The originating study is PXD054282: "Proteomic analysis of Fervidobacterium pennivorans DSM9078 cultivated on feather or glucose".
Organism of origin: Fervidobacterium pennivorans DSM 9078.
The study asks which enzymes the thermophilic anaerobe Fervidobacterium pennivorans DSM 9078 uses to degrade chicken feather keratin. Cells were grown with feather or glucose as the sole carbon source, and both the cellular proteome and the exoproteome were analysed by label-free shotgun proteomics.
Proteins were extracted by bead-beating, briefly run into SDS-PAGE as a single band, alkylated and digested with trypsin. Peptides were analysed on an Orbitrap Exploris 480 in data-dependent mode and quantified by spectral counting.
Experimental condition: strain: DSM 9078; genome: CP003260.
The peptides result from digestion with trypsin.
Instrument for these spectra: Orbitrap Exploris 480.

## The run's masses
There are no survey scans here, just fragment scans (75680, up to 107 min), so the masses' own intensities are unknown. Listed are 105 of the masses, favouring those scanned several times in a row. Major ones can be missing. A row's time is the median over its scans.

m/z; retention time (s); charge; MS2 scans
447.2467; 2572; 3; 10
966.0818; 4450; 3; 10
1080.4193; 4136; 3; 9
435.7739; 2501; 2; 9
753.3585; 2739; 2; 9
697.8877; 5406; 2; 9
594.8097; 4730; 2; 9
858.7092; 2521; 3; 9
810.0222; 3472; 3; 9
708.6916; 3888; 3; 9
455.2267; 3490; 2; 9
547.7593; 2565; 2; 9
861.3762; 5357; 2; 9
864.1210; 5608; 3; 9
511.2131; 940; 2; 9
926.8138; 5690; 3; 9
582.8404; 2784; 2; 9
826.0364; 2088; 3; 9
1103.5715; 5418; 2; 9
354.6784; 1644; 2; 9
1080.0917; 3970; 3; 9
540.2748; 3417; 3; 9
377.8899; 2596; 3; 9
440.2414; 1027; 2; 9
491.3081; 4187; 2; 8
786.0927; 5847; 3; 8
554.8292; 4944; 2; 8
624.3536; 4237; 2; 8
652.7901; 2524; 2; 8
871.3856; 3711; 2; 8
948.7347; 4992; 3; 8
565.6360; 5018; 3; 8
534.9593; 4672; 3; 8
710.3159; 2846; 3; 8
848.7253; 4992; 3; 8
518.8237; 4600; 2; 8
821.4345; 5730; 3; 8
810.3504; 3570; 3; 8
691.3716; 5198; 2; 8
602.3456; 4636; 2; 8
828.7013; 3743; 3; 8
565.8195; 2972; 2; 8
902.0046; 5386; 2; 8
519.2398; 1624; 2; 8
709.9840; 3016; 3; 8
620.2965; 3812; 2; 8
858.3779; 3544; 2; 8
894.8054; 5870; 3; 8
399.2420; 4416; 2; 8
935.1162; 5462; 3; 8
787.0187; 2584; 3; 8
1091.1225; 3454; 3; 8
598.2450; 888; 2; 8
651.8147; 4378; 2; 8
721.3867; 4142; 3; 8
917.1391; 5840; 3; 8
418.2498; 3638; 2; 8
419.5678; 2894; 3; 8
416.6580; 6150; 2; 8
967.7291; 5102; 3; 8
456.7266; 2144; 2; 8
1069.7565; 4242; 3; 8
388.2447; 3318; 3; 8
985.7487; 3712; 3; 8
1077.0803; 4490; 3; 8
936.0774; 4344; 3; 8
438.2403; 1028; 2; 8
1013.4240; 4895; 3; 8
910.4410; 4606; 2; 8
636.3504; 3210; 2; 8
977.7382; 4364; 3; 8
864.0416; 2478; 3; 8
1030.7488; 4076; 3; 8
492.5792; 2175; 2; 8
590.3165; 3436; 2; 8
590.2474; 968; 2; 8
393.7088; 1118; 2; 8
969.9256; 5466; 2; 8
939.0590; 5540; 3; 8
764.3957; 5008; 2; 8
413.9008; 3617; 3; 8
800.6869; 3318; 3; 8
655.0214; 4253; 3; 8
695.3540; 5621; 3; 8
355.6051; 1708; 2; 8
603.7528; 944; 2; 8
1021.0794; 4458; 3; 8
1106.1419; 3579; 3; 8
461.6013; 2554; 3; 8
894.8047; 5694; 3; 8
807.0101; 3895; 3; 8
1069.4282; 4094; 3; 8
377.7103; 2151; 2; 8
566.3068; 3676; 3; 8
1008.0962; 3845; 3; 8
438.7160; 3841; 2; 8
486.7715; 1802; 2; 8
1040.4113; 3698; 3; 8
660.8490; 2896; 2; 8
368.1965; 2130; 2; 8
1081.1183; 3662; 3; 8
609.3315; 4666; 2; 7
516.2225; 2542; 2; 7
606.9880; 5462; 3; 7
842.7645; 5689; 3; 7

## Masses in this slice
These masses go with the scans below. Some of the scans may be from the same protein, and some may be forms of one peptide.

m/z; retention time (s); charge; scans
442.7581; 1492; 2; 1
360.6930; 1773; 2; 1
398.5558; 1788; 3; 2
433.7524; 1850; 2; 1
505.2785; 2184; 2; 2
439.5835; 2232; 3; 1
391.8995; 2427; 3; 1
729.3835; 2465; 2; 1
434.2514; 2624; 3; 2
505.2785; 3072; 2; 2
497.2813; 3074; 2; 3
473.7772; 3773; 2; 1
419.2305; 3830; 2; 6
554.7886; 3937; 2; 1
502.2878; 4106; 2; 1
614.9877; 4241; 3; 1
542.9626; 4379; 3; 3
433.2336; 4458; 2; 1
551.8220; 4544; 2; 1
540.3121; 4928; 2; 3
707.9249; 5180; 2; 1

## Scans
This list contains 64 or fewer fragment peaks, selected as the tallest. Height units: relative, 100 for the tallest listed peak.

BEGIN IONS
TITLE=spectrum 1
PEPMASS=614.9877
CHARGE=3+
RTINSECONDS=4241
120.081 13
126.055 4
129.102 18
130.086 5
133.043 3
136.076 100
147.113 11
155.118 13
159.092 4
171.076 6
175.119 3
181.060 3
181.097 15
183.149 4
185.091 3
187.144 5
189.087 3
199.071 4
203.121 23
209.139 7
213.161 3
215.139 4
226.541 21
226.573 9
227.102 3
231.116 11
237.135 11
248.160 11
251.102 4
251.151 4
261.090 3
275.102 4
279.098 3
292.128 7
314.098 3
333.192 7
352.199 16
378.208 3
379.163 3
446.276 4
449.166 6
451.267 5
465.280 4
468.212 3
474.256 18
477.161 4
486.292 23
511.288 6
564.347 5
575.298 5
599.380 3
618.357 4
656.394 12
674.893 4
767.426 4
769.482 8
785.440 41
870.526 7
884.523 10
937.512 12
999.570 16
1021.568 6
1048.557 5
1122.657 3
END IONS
Identified fragments:
y1 +K	147.11
y2 +T	248.16
y4 +PE	474.26
y5 +T	575.30
y7 +PL	785.44
y9 +HV	1021.57
y9++	511.29
y11++ +TI	618.36
y12++ +I	674.89
y1-H2O	129.10
y1-NH3	130.09
y7-H2O	767.43
b2-H2O	199.07
b3-H2O	314.10
b4-H2O	477.16
a2	189.09
int IT-CO	187.14
int HV-CO	209.14
int IT	215.14
int PE	227.10
int HV	237.14
int DY-CO	251.10
int IH	251.15
int DY	279.10
int TIH	352.20
int TIHV	451.27
int ITIH	465.28
Imm-Y	136.08
Putative peptide: ESDYITIHVPLTPETK
Certainty: almost certain
Next best: none found
Further peaks fit a co-eluting peptide: VMETLGLPIEK, 2+, precursor 615.34. Ions: b2 231.12, y4 486.29, y5 599.38, y6 656.39, y7 769.48, y8 870.53, y9 999.57

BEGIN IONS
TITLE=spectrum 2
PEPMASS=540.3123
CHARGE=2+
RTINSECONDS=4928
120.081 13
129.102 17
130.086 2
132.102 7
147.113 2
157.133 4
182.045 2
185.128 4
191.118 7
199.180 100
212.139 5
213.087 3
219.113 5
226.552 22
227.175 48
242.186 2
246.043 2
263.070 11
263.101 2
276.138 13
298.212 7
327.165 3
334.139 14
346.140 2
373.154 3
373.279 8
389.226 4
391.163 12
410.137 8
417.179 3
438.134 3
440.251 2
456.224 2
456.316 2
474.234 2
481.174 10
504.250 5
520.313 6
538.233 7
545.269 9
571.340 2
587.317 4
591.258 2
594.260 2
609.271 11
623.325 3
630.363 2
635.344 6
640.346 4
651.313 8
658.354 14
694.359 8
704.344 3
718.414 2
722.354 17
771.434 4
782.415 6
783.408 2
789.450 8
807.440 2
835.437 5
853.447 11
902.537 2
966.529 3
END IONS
Identified fragments:
y1 +L	132.10
y3 +KI	373.28
y4 +M[Oxidation]	520.31
y5 +D	635.34
y6 +F	782.42
y7 +A	853.45
y8 +L	966.53
b2 +LL	227.18
b3 +A	298.21
b7	835.44
y4-CH4SO	456.32
y5-CH4SO	571.34
y6-CH4SO	718.41
y7-CH4SO	789.45
y8-CH4SO	902.54
b7-CH4SO	771.43
a2	199.18
a7	807.44
int LA-CO	157.13
int LA	185.13
int AF-CO	191.12
int AF	219.11
int KI	242.19
int DM[Oxidation]	263.07
int FD	263.10
int M[Oxidation]K	276.14
int AFD	334.14
int DM[Oxidation]K	391.16
int FDM[Oxidation]	410.14
int AFDM[Oxidation]	481.17
int DM[Oxidation]KI	504.25
int FDM[Oxidation]K	538.23
Imm-F	120.08
Putative peptide: LLAFDM[Oxidation]KIL
Certainty: almost certain
Next best: none found

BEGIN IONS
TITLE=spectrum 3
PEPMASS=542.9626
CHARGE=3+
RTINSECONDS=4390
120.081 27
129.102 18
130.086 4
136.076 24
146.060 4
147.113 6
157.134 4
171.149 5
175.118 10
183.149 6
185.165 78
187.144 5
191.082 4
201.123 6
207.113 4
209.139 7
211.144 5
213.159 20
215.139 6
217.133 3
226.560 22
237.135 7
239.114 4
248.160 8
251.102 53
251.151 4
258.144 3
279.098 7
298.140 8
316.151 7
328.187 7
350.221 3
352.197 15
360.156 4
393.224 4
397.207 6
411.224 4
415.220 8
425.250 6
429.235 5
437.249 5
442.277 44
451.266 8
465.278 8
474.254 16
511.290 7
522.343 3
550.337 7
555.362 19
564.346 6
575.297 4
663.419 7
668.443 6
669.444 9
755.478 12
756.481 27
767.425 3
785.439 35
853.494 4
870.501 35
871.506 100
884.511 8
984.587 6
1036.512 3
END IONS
Relative to scan 1, this peptide measures about 216.08 Da lighter. The peaks in common include scan 1's y1, y2, y4, y5, y7 and y9++.
Identified fragments:
y1 +K	147.11
y2 +T	248.16
y4 +PE	474.25
y5 +T	575.30
y7 +PL	785.44
y7++	393.22
y8 +V	884.51
y9++ +H	511.29
b2 +DY	279.10
y1-H2O	129.10
y1-NH3	130.09
y7-H2O	767.43
a2	251.10
int IHV	350.22
int TIH	352.20
int TIHV	451.27
Imm-Y	136.08
Putative peptide: DYITIHVPLTPETK
Certainty: almost certain
Next best: none found

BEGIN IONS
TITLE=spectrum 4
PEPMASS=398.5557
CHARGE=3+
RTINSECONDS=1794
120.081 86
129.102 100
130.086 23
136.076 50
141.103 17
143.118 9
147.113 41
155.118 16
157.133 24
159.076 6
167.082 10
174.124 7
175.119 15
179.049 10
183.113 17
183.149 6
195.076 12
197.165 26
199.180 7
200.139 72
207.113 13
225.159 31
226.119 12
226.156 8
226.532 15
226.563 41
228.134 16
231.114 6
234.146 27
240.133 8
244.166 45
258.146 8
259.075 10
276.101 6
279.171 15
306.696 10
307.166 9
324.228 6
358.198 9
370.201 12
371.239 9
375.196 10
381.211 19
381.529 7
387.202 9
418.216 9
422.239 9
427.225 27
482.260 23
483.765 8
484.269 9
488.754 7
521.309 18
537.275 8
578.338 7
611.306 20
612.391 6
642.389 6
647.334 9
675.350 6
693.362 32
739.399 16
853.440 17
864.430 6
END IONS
Identified fragments:
y1 +K	147.11
y2 +S	234.15
y3 +F	381.21
y4 +T	482.26
y5 +E	611.31
y6 +K	739.40
y6++	370.20
y7 +N	853.44
y7++	427.23
y8++ +I	483.77
b2 +NL	228.13
y1-H2O	129.10
y1-NH3	130.09
y7-H2O++	418.22
a2	200.14
Imm-F	120.08
y8++ isotope	484.27
Putative peptide: NLINKETFSK
Certainty: almost certain
Next best: none found

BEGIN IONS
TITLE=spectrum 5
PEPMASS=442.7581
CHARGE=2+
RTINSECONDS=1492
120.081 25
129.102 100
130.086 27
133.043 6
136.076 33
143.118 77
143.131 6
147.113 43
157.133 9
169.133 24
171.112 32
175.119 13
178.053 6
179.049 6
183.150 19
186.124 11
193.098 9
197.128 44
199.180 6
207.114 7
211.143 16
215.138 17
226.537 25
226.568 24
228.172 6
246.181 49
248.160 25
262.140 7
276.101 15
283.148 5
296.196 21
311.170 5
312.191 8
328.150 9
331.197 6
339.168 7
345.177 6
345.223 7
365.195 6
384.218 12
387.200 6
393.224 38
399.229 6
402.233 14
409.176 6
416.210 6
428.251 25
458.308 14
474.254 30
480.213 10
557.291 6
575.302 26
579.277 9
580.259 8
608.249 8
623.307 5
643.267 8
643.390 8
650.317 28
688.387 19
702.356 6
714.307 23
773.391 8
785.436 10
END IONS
Compared with scan 3, this peptide measures about 742.36 Da lighter. The peaks in common include scan 3's y1, y2, y4, y5, y7 and y7++.
Identified fragments:
y1 +K	147.11
y2 +T	248.16
y4 +PE	474.25
y5 +T	575.30
y6 +L	688.39
y7 +P	785.44
y7++	393.22
b2 +VP	197.13
y1-H2O	129.10
y1-NH3	130.09
y5-H2O	557.29
y7-H2O++	384.22
a2	169.13
int PLT	312.19
int TPE	328.15
Putative peptide: VPLTPETK
Certainty: almost certain
Next best: none found

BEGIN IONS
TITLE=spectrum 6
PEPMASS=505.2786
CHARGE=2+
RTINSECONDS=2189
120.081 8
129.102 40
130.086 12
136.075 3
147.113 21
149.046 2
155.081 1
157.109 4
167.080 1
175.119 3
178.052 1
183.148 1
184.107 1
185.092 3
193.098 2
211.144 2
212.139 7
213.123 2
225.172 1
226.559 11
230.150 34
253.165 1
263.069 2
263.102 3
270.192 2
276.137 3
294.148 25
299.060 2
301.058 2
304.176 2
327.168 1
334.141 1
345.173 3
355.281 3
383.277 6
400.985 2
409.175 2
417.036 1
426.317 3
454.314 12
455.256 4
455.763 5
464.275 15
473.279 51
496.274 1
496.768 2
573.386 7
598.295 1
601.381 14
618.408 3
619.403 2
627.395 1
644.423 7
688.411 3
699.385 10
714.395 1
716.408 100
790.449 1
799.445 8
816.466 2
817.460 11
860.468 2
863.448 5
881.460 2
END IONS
Identified fragments:
y1 +K	147.11
y2 +M[Oxidation]	294.15
y3 +D	409.18
b2 +RL	270.19
b3 +L	383.28
b4 +A	454.31
b5 +F	601.38
b6 +D	716.41
b7 +M[Oxidation]	863.45
y1-H2O	129.10
y1-NH3	130.09
y2-CH4SO	230.15
y2-H2O	276.14
b2-NH3	253.17
b6-NH3	699.39
b7-CH4SO	799.45
a3	355.28
a4	426.32
a5	573.39
a6	688.41
prec-CH4SO++	473.28
prec-H2O++	496.27
prec-NH3++	496.77
int DM[Oxidation]	263.07
int FD	263.10
int AFD	334.14
Imm-F	120.08
Putative peptide: RLLAFDM[Oxidation]K
Certainty: almost certain
Next best: none found

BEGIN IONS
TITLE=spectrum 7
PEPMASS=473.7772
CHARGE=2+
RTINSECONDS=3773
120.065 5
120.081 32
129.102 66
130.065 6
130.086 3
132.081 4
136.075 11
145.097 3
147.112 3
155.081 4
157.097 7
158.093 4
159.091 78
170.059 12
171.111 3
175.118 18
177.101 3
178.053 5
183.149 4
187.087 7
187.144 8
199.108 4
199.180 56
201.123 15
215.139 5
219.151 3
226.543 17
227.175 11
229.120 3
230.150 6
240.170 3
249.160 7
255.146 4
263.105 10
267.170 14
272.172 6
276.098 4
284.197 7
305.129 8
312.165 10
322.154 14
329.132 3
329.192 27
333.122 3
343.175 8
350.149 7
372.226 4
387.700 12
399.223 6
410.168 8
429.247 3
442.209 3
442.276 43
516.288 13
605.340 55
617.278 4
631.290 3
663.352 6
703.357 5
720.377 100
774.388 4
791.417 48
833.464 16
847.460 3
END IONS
Identified fragments:
y1 +R	175.12
y5	516.29
y6 +F	663.35
y7 +G	720.38
y8 +I	833.46
b2 +II	227.18
b3 +G	284.20
y1-NH3	158.09
y7-NH3	703.36
a2	199.18
Imm-F	120.08
Putative peptide: IIGFGNIGR
Certainty: almost certain
Next best: none found

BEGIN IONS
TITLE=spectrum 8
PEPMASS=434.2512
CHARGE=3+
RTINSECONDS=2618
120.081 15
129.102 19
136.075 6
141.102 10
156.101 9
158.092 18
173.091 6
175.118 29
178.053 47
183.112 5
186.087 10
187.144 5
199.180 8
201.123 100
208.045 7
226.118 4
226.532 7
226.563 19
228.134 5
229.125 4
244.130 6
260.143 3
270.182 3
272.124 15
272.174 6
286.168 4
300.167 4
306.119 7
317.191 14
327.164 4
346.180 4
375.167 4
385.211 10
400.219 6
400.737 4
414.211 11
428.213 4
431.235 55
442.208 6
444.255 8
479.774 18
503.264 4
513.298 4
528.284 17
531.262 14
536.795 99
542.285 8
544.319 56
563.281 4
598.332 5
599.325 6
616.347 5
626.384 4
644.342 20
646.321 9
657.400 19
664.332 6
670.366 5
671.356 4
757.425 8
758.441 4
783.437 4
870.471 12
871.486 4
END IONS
Identified fragments:
y1 +R	175.12
y3 +AA	317.19
y4 +N	431.24
y5 +I	544.32
y6 +I	657.40
b2 +MK	260.14
b3 +D	375.17
b5 +GV	531.26
b6 +I	644.34
b7 +I	757.43
y1-NH3	158.09
y3-NH3	300.17
y4-NH3	414.21
a5	503.26
a6	616.35
int GVI	270.18
int DGV	272.12
int KDGV	400.22
Putative peptide: MKDGVIIINAAR
Certainty: almost certain
Next best: none found

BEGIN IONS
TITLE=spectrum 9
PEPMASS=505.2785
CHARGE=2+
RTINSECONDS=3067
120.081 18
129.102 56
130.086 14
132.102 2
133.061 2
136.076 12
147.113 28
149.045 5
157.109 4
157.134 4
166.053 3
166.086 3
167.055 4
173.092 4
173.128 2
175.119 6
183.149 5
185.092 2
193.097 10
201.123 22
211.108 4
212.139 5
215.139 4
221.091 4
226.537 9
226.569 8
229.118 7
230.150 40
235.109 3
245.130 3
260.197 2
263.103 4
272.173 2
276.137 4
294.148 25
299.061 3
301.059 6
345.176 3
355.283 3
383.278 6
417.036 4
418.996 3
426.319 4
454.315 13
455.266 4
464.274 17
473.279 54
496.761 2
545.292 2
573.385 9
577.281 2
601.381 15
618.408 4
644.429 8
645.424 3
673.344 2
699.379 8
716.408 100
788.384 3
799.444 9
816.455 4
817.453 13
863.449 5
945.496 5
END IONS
The same precursor as scan 6, but 15 min later. Recurring here: that scan's b3, b4, b5, b6, b7, y1 and y2.
Identified fragments:
y1 +K	147.11
y2 +M[Oxidation]	294.15
b3 +RLL	383.28
b4 +A	454.32
b5 +F	601.38
b6 +D	716.41
b7 +M[Oxidation]	863.45
y1-H2O	129.10
y1-NH3	130.09
y2-CH4SO	230.15
y2-H2O	276.14
y3-CH4SO	345.18
b6-NH3	699.38
b7-CH4SO	799.44
a3	355.28
a4	426.32
a5	573.39
prec-CH4SO++	473.28
prec-NH3++	496.76
Imm-F	120.08
Putative peptide: RLLAFDM[Oxidation]K
Certainty: almost certain
Next best: none found

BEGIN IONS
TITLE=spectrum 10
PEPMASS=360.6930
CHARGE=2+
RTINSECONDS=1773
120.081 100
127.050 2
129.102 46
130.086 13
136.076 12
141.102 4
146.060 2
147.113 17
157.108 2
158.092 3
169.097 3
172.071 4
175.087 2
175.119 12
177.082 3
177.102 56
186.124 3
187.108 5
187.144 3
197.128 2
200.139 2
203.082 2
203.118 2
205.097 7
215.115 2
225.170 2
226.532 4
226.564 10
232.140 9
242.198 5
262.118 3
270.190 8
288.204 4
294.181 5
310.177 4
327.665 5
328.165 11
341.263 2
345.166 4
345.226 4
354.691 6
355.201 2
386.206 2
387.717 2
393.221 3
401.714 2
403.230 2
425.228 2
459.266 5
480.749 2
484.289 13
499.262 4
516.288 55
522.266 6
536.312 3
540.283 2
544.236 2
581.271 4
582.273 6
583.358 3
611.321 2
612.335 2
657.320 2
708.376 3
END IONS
Identified fragments:
y1 +R	175.12
y2 +G	232.14
y3 +I	345.23
y4 +N	459.27
y5 +G	516.29
b2 +GF	205.10
b3 +G	262.12
y1-H2O	157.11
y1-NH3	158.09
y2-NH3	215.12
y5-NH3	499.26
a2	177.10
int GN	172.07
Imm-F	120.08
Putative peptide: GFGNIGR
Certainty: highly likely
Next best: none found

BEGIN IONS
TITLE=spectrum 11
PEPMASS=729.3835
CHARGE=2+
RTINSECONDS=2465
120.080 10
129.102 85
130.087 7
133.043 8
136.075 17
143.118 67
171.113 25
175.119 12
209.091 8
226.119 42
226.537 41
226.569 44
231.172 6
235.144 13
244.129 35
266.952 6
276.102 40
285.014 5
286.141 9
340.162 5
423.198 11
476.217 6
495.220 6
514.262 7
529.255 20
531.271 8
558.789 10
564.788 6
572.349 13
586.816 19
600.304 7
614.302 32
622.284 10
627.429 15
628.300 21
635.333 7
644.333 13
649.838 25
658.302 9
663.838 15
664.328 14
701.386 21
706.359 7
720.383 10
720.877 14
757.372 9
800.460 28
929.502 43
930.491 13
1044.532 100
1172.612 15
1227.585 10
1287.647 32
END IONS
Identified fragments: no ion series assigned
Putative peptide: no reliable match

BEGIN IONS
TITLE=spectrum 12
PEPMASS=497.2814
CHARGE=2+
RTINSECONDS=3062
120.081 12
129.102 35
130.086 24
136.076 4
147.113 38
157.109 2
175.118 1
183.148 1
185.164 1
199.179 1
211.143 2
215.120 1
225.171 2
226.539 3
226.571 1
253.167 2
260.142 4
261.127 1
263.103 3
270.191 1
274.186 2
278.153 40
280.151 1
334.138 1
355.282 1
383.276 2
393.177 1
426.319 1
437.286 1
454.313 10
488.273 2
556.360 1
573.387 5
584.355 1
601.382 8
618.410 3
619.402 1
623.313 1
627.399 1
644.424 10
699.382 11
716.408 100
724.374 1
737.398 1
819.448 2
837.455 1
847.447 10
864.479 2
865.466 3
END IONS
Compared with scan 9, this peptide measures about 15.99 Da lighter. Shared peaks include that scan's b3, b4, b5, b6 and y1. Moved by the same mass: scan 9's b7 to 847.45, y2 to 278.15.
Identified fragments:
y1 +K	147.11
y2 +M	278.15
y3 +D	393.18
y6 +LAF	724.37
y7 +L	837.46
b2 +RL	270.19
b3 +L	383.28
b4 +A	454.31
b5 +F	601.38
b6 +D	716.41
b7 +M	847.45
y1-H2O	129.10
y1-NH3	130.09
y2-H2O	260.14
y2-NH3	261.13
y7-H2O	819.45
b2-NH3	253.17
b4-NH3	437.29
b5-NH3	584.36
b6-NH3	699.38
a3	355.28
a4	426.32
a5	573.39
prec-H2O++	488.27
int FD	263.10
int AFD	334.14
Imm-F	120.08
Putative peptide: RLLAFDMK
Certainty: almost certain
Next best: none found

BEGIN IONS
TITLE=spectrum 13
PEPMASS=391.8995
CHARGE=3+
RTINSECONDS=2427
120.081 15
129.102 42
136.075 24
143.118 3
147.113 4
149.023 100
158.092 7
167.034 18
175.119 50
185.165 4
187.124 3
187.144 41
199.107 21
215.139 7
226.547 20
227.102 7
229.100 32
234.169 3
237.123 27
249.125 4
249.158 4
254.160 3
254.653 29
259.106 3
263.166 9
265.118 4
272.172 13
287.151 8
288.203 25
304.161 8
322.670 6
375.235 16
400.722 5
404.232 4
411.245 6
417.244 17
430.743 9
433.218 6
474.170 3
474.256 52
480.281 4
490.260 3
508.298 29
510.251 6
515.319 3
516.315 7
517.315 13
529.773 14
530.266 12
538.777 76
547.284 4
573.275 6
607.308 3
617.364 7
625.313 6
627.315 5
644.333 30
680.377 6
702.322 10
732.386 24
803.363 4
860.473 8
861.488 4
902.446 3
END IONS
Identified fragments:
y1 +R	175.12
y2 +E	304.16
y3 +L	417.24
y5 +SL	617.36
y6 +D	732.39
y7 +K	860.47
y7++	430.74
y8++ +V	480.28
b2 +TL	215.14
y1-NH3	158.09
a2	187.14
Putative peptide: TLVKDSLLER
Certainty: almost certain
Next best: none found

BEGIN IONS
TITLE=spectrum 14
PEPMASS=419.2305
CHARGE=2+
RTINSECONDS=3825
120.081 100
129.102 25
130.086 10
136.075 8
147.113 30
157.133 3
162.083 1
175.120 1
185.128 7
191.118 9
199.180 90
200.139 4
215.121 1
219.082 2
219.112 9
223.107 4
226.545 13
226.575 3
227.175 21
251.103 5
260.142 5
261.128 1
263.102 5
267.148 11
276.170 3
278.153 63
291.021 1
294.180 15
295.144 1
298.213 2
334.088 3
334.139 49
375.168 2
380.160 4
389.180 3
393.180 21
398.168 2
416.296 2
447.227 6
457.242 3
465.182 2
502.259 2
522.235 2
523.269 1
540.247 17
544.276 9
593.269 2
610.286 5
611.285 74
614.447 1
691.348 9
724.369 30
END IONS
Against scan 12, the neutral mass is about 156.10 Da lighter. Recurring here: scan 12's y1, y2, y3 and y6. Moved by the same mass: that scan's b3 to 227.18 (b2 here), b4 to 298.21 (b3 here), b7 to 691.35 (b6 here).
Identified fragments:
y1 +K	147.11
y2 +M	278.15
y3 +D	393.18
y4 +F	540.25
y5 +A	611.29
y6 +L	724.37
b2 +LL	227.18
b3 +A	298.21
b6 +FDM	691.35
y1-H2O	129.10
y1-NH3	130.09
y2-H2O	260.14
y2-NH3	261.13
y3-H2O	375.17
y4-H2O	522.24
y5-H2O	593.27
a2	199.18
int LA-CO	157.13
int LA	185.13
int AF-CO	191.12
int AF	219.11
int FD	263.10
int AFD	334.14
int AFDM	465.18
Imm-F	120.08
Putative peptide: LLAFDMK
Certainty: almost certain
Next best: none found

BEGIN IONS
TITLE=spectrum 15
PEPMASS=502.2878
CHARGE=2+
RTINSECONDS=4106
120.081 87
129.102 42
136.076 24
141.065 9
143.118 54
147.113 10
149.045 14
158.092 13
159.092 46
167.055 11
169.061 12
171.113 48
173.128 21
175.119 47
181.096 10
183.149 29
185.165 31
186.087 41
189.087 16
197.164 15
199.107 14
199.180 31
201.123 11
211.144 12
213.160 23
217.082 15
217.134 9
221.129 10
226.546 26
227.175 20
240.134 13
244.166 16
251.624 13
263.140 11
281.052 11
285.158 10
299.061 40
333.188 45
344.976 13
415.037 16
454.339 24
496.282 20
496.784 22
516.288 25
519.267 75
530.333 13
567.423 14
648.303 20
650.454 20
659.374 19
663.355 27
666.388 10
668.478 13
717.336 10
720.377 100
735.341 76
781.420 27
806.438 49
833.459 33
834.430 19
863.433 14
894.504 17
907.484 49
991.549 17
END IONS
Against scan 7, this peptide measures about 57.02 Da heavier. Shared peaks include that scan's y1, y5, y6, y7 and y8.
Identified fragments:
y1 +R	175.12
y5	516.29
y6 +F	663.36
y7 +G	720.38
y8 +I	833.46
b2 +GI	171.11
y1-NH3	158.09
a2	143.12
int GNI	285.16
Imm-F	120.08
Putative peptide: GIIGFGNIGR
Certainty: almost certain
Next best: none found

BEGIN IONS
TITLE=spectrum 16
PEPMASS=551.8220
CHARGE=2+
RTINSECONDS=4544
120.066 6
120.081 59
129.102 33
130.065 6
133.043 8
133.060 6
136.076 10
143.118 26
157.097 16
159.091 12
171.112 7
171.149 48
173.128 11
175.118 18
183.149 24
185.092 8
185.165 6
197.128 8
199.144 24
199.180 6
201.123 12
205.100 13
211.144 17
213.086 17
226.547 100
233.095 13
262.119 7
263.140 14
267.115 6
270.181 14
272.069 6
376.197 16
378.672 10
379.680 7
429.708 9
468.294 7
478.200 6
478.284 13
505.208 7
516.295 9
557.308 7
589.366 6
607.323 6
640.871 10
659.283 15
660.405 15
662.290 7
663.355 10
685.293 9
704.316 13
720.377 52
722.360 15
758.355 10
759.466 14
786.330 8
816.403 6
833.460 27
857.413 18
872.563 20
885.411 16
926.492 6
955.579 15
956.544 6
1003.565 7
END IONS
Relative to scan 15, this peptide measures about 99.07 Da heavier. Shared peaks include that scan's y1, y6, y7 and y8. Moved by the same mass: scan 15's b2 to 270.18 (b3 here).
Identified fragments:
y1 +R	175.12
y6	663.36
y7 +G	720.38
y8 +I	833.46
y10 +GI	1003.57
b2 +VG	157.10
b3 +I	270.18
a2	129.10
int GFG	262.12
Imm-F	120.08
Putative peptide: VGIIGFGNIGR
Certainty: almost certain
Next best: none found

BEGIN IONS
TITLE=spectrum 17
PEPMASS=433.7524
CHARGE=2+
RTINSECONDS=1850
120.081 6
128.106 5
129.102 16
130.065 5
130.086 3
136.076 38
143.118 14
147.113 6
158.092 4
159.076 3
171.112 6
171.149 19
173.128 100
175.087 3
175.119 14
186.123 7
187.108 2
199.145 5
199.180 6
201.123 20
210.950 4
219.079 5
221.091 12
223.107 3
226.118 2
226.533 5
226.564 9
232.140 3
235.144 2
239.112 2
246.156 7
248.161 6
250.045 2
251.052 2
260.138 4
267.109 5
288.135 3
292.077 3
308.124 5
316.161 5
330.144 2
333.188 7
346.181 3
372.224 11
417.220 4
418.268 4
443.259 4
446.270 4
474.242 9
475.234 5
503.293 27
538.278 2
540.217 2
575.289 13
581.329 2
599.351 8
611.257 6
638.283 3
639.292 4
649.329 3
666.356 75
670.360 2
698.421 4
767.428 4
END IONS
Identified fragments:
y1 +K	147.11
y2 +T	248.16
y4 +GL	418.27
y5 +Y	581.33
y7 +VS	767.43
b2 +VV	199.15
y1-H2O	129.10
y1-NH3	130.09
y4-NH3++	201.12
a2	171.15
Imm-Y	136.08
Putative peptide: VVSYGLTK
Certainty: highly likely
Next best: none found
Further peaks fit a co-eluting peptide: HESWALTGANGR, 3+, precursor 433.55. Ions: y1 175.12, y2 232.14, b2 267.11, y3 346.18, y4 417.22, y5 474.24, b4 540.22, y6 575.29, b5 611.26

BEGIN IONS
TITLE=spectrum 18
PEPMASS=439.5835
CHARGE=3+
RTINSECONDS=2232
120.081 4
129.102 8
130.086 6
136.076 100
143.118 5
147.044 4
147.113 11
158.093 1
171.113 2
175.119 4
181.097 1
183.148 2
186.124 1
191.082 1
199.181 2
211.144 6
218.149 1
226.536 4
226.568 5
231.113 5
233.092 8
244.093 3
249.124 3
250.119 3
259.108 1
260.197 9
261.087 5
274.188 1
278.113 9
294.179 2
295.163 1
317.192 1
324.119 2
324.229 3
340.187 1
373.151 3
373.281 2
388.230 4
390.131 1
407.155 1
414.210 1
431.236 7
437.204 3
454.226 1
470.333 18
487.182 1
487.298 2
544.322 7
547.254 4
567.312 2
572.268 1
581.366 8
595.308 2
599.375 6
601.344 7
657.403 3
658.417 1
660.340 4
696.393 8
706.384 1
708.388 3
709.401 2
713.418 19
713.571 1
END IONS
Against scan 8, this peptide measures about 16.00 Da heavier. Recurring here: that scan's y1, y3, y4, y5 and y6. Moved by the same mass: scan 8's b5 to 547.25, b6 to 660.34.
Identified fragments:
y1 +R	175.12
y3 +AA	317.19
y4 +N	431.24
y5 +I	544.32
y6 +I	657.40
b5	547.25
b6 +I	660.34
y1-NH3	158.09
y4-NH3	414.21
b2-NH3	259.11
b3-H2O	373.15
Putative peptide: M[Oxidation]KDGVIIINAAR
Certainty: highly likely
Next best: none found
Further peaks fit a co-eluting peptide: YNEPLLK, 2+, precursor 438.74. Ions: y1 147.11, y2 260.20, b2 278.11, y3 373.28, b3 407.16, y4 470.33, y5 599.38, y6 713.42

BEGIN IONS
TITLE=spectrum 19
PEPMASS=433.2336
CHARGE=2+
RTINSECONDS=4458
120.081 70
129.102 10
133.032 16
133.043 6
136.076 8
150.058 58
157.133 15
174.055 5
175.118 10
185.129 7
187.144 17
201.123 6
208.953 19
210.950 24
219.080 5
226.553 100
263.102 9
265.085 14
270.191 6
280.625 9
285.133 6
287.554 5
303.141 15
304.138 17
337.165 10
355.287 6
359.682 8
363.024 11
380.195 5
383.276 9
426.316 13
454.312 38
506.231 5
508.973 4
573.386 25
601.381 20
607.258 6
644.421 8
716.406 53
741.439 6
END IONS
Against scan 12, this peptide measures about 128.10 Da lighter. Recurring here: scan 12's b2, b3, b4, b5 and b6. Moved by the same mass: scan 12's y2 to 150.06 (y1 here), y3 to 265.09 (y2 here).
Identified fragments:
y1 +M	150.06
y2 +D	265.09
b2 +RL	270.19
b3 +L	383.28
b4 +A	454.31
b5 +F	601.38
b6 +D	716.41
a4	426.32
a5	573.39
Imm-F	120.08
Putative peptide: RLLAFDM
Certainty: highly likely
Next best: none found

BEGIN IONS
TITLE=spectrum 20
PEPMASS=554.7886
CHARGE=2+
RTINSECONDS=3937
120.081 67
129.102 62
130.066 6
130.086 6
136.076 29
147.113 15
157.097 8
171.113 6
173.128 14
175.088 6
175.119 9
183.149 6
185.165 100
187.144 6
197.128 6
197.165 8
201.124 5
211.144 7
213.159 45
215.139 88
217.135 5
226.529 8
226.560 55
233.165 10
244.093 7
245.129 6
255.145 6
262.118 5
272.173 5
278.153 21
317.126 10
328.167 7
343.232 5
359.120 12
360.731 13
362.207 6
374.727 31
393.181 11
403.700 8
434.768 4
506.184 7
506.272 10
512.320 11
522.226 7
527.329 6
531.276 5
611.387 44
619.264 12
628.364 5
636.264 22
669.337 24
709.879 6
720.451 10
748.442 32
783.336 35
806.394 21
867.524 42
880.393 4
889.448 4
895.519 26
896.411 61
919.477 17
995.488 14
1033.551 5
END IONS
Identified fragments:
y1 +K	147.11
y2 +M	278.15
y3 +D	393.18
y4 +E	522.23
y5 +N	636.26
y6 +F	783.34
y7 +L	896.41
y8 +V	995.49
b2 +IV	213.16
y1-H2O	129.10
y1-NH3	130.09
a2	185.17
int NED	359.12
Imm-F	120.08
Putative peptide: IVLFNEDMK
Certainty: almost certain
Next best: none found
Further peaks fit a co-eluting peptide: KLGVETIIHYSFPR, 3+, precursor 553.98. Ions: y1 175.12, y2 272.17, y4 506.27, b6 628.36, y5 669.34, y6 806.39, y7 919.48

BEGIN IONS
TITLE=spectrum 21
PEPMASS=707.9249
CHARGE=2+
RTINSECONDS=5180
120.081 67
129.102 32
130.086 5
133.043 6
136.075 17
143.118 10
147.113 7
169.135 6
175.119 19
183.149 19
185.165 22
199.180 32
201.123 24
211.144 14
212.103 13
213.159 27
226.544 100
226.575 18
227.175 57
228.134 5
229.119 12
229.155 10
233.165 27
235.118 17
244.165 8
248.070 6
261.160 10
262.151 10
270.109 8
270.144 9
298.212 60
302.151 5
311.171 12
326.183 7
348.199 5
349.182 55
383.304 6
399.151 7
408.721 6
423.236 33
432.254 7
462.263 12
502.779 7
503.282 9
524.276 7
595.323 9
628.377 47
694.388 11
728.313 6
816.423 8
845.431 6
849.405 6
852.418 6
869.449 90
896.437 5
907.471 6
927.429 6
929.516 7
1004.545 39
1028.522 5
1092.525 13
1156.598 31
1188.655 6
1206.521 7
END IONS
Identified fragments:
y3 +HIG	326.18
y4 +P	423.24
y5 +T	524.28
y6 +A	595.32
y7 +V	694.39
y10 +PNV	1004.55
y10++	502.78
y12 +AL	1188.66
b2 +LL	227.18
b3 +A	298.21
a2	199.18
int ATP	270.14
int PNV	311.17
Putative peptide: LLALPNVVATPHIG
Certainty: almost certain
Next best: none found

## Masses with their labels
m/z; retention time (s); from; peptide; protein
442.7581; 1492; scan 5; VPLTPETK; Phosphoglycerate dehydrogenase-like oxidoreductase (H9UAD9)
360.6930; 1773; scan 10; GFGNIGR; Phosphoglycerate dehydrogenase-like oxidoreductase (H9UAD9)
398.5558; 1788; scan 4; NLINKETFSK; Phosphoglycerate dehydrogenase-like oxidoreductase (H9UAD9)
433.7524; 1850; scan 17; VVSYGLTK; O-methyltransferase (H9UEZ4)
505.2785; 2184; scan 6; RLLAFDM[Oxidation]K; Phosphoglycerate dehydrogenase-like oxidoreductase (H9UAD9)
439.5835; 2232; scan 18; M[Oxidation]KDGVIIINAAR; Phosphoglycerate dehydrogenase-like oxidoreductase (H9UAD9)
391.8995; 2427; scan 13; TLVKDSLLER; O-methyltransferase (H9UEZ4)
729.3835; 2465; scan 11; unknown; -
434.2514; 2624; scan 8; MKDGVIIINAAR; Phosphoglycerate dehydrogenase-like oxidoreductase (H9UAD9)
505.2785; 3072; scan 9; RLLAFDM[Oxidation]K; Phosphoglycerate dehydrogenase-like oxidoreductase (H9UAD9)
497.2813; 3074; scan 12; RLLAFDMK; Phosphoglycerate dehydrogenase-like oxidoreductase (H9UAD9)
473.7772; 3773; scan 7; IIGFGNIGR; Phosphoglycerate dehydrogenase-like oxidoreductase (H9UAD9)
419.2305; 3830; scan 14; LLAFDMK; Phosphoglycerate dehydrogenase-like oxidoreductase (H9UAD9)
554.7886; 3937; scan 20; IVLFNEDMK; O-methyltransferase (H9UEZ4)
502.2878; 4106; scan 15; GIIGFGNIGR; Phosphoglycerate dehydrogenase-like oxidoreductase (H9UAD9)
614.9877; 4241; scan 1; ESDYITIHVPLTPETK; Phosphoglycerate dehydrogenase-like oxidoreductase (H9UAD9)
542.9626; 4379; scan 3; DYITIHVPLTPETK; Phosphoglycerate dehydrogenase-like oxidoreductase (H9UAD9)
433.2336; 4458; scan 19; RLLAFDM; Phosphoglycerate dehydrogenase-like oxidoreductase (H9UAD9)
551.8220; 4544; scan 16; VGIIGFGNIGR; Phosphoglycerate dehydrogenase-like oxidoreductase (H9UAD9)
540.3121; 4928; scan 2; LLAFDM[Oxidation]KIL; Phosphoglycerate dehydrogenase-like oxidoreductase (H9UAD9)
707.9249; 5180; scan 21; LLALPNVVATPHIG; Phosphoglycerate dehydrogenase-like oxidoreductase (H9UAD9)

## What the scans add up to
- Scans 1, 2, 3, 4, 5, 6, 7, 8, 9, 10, 12, 14, 15, 16, 18, 19 and 21: 14 peptides of Phosphoglycerate dehydrogenase-like oxidoreductase (Ferpe_0341, H9UAD9). These scans cover residues 142-152, 157-166, 190-227 and 266-279 of its 302 residues.
- Scans 13, 17 and 20: 3 peptides of O-methyltransferase (Ferpe_2040, H9UEZ4). These scans cover residues 158-165, 180-188 and 250-259 of its 284 residues.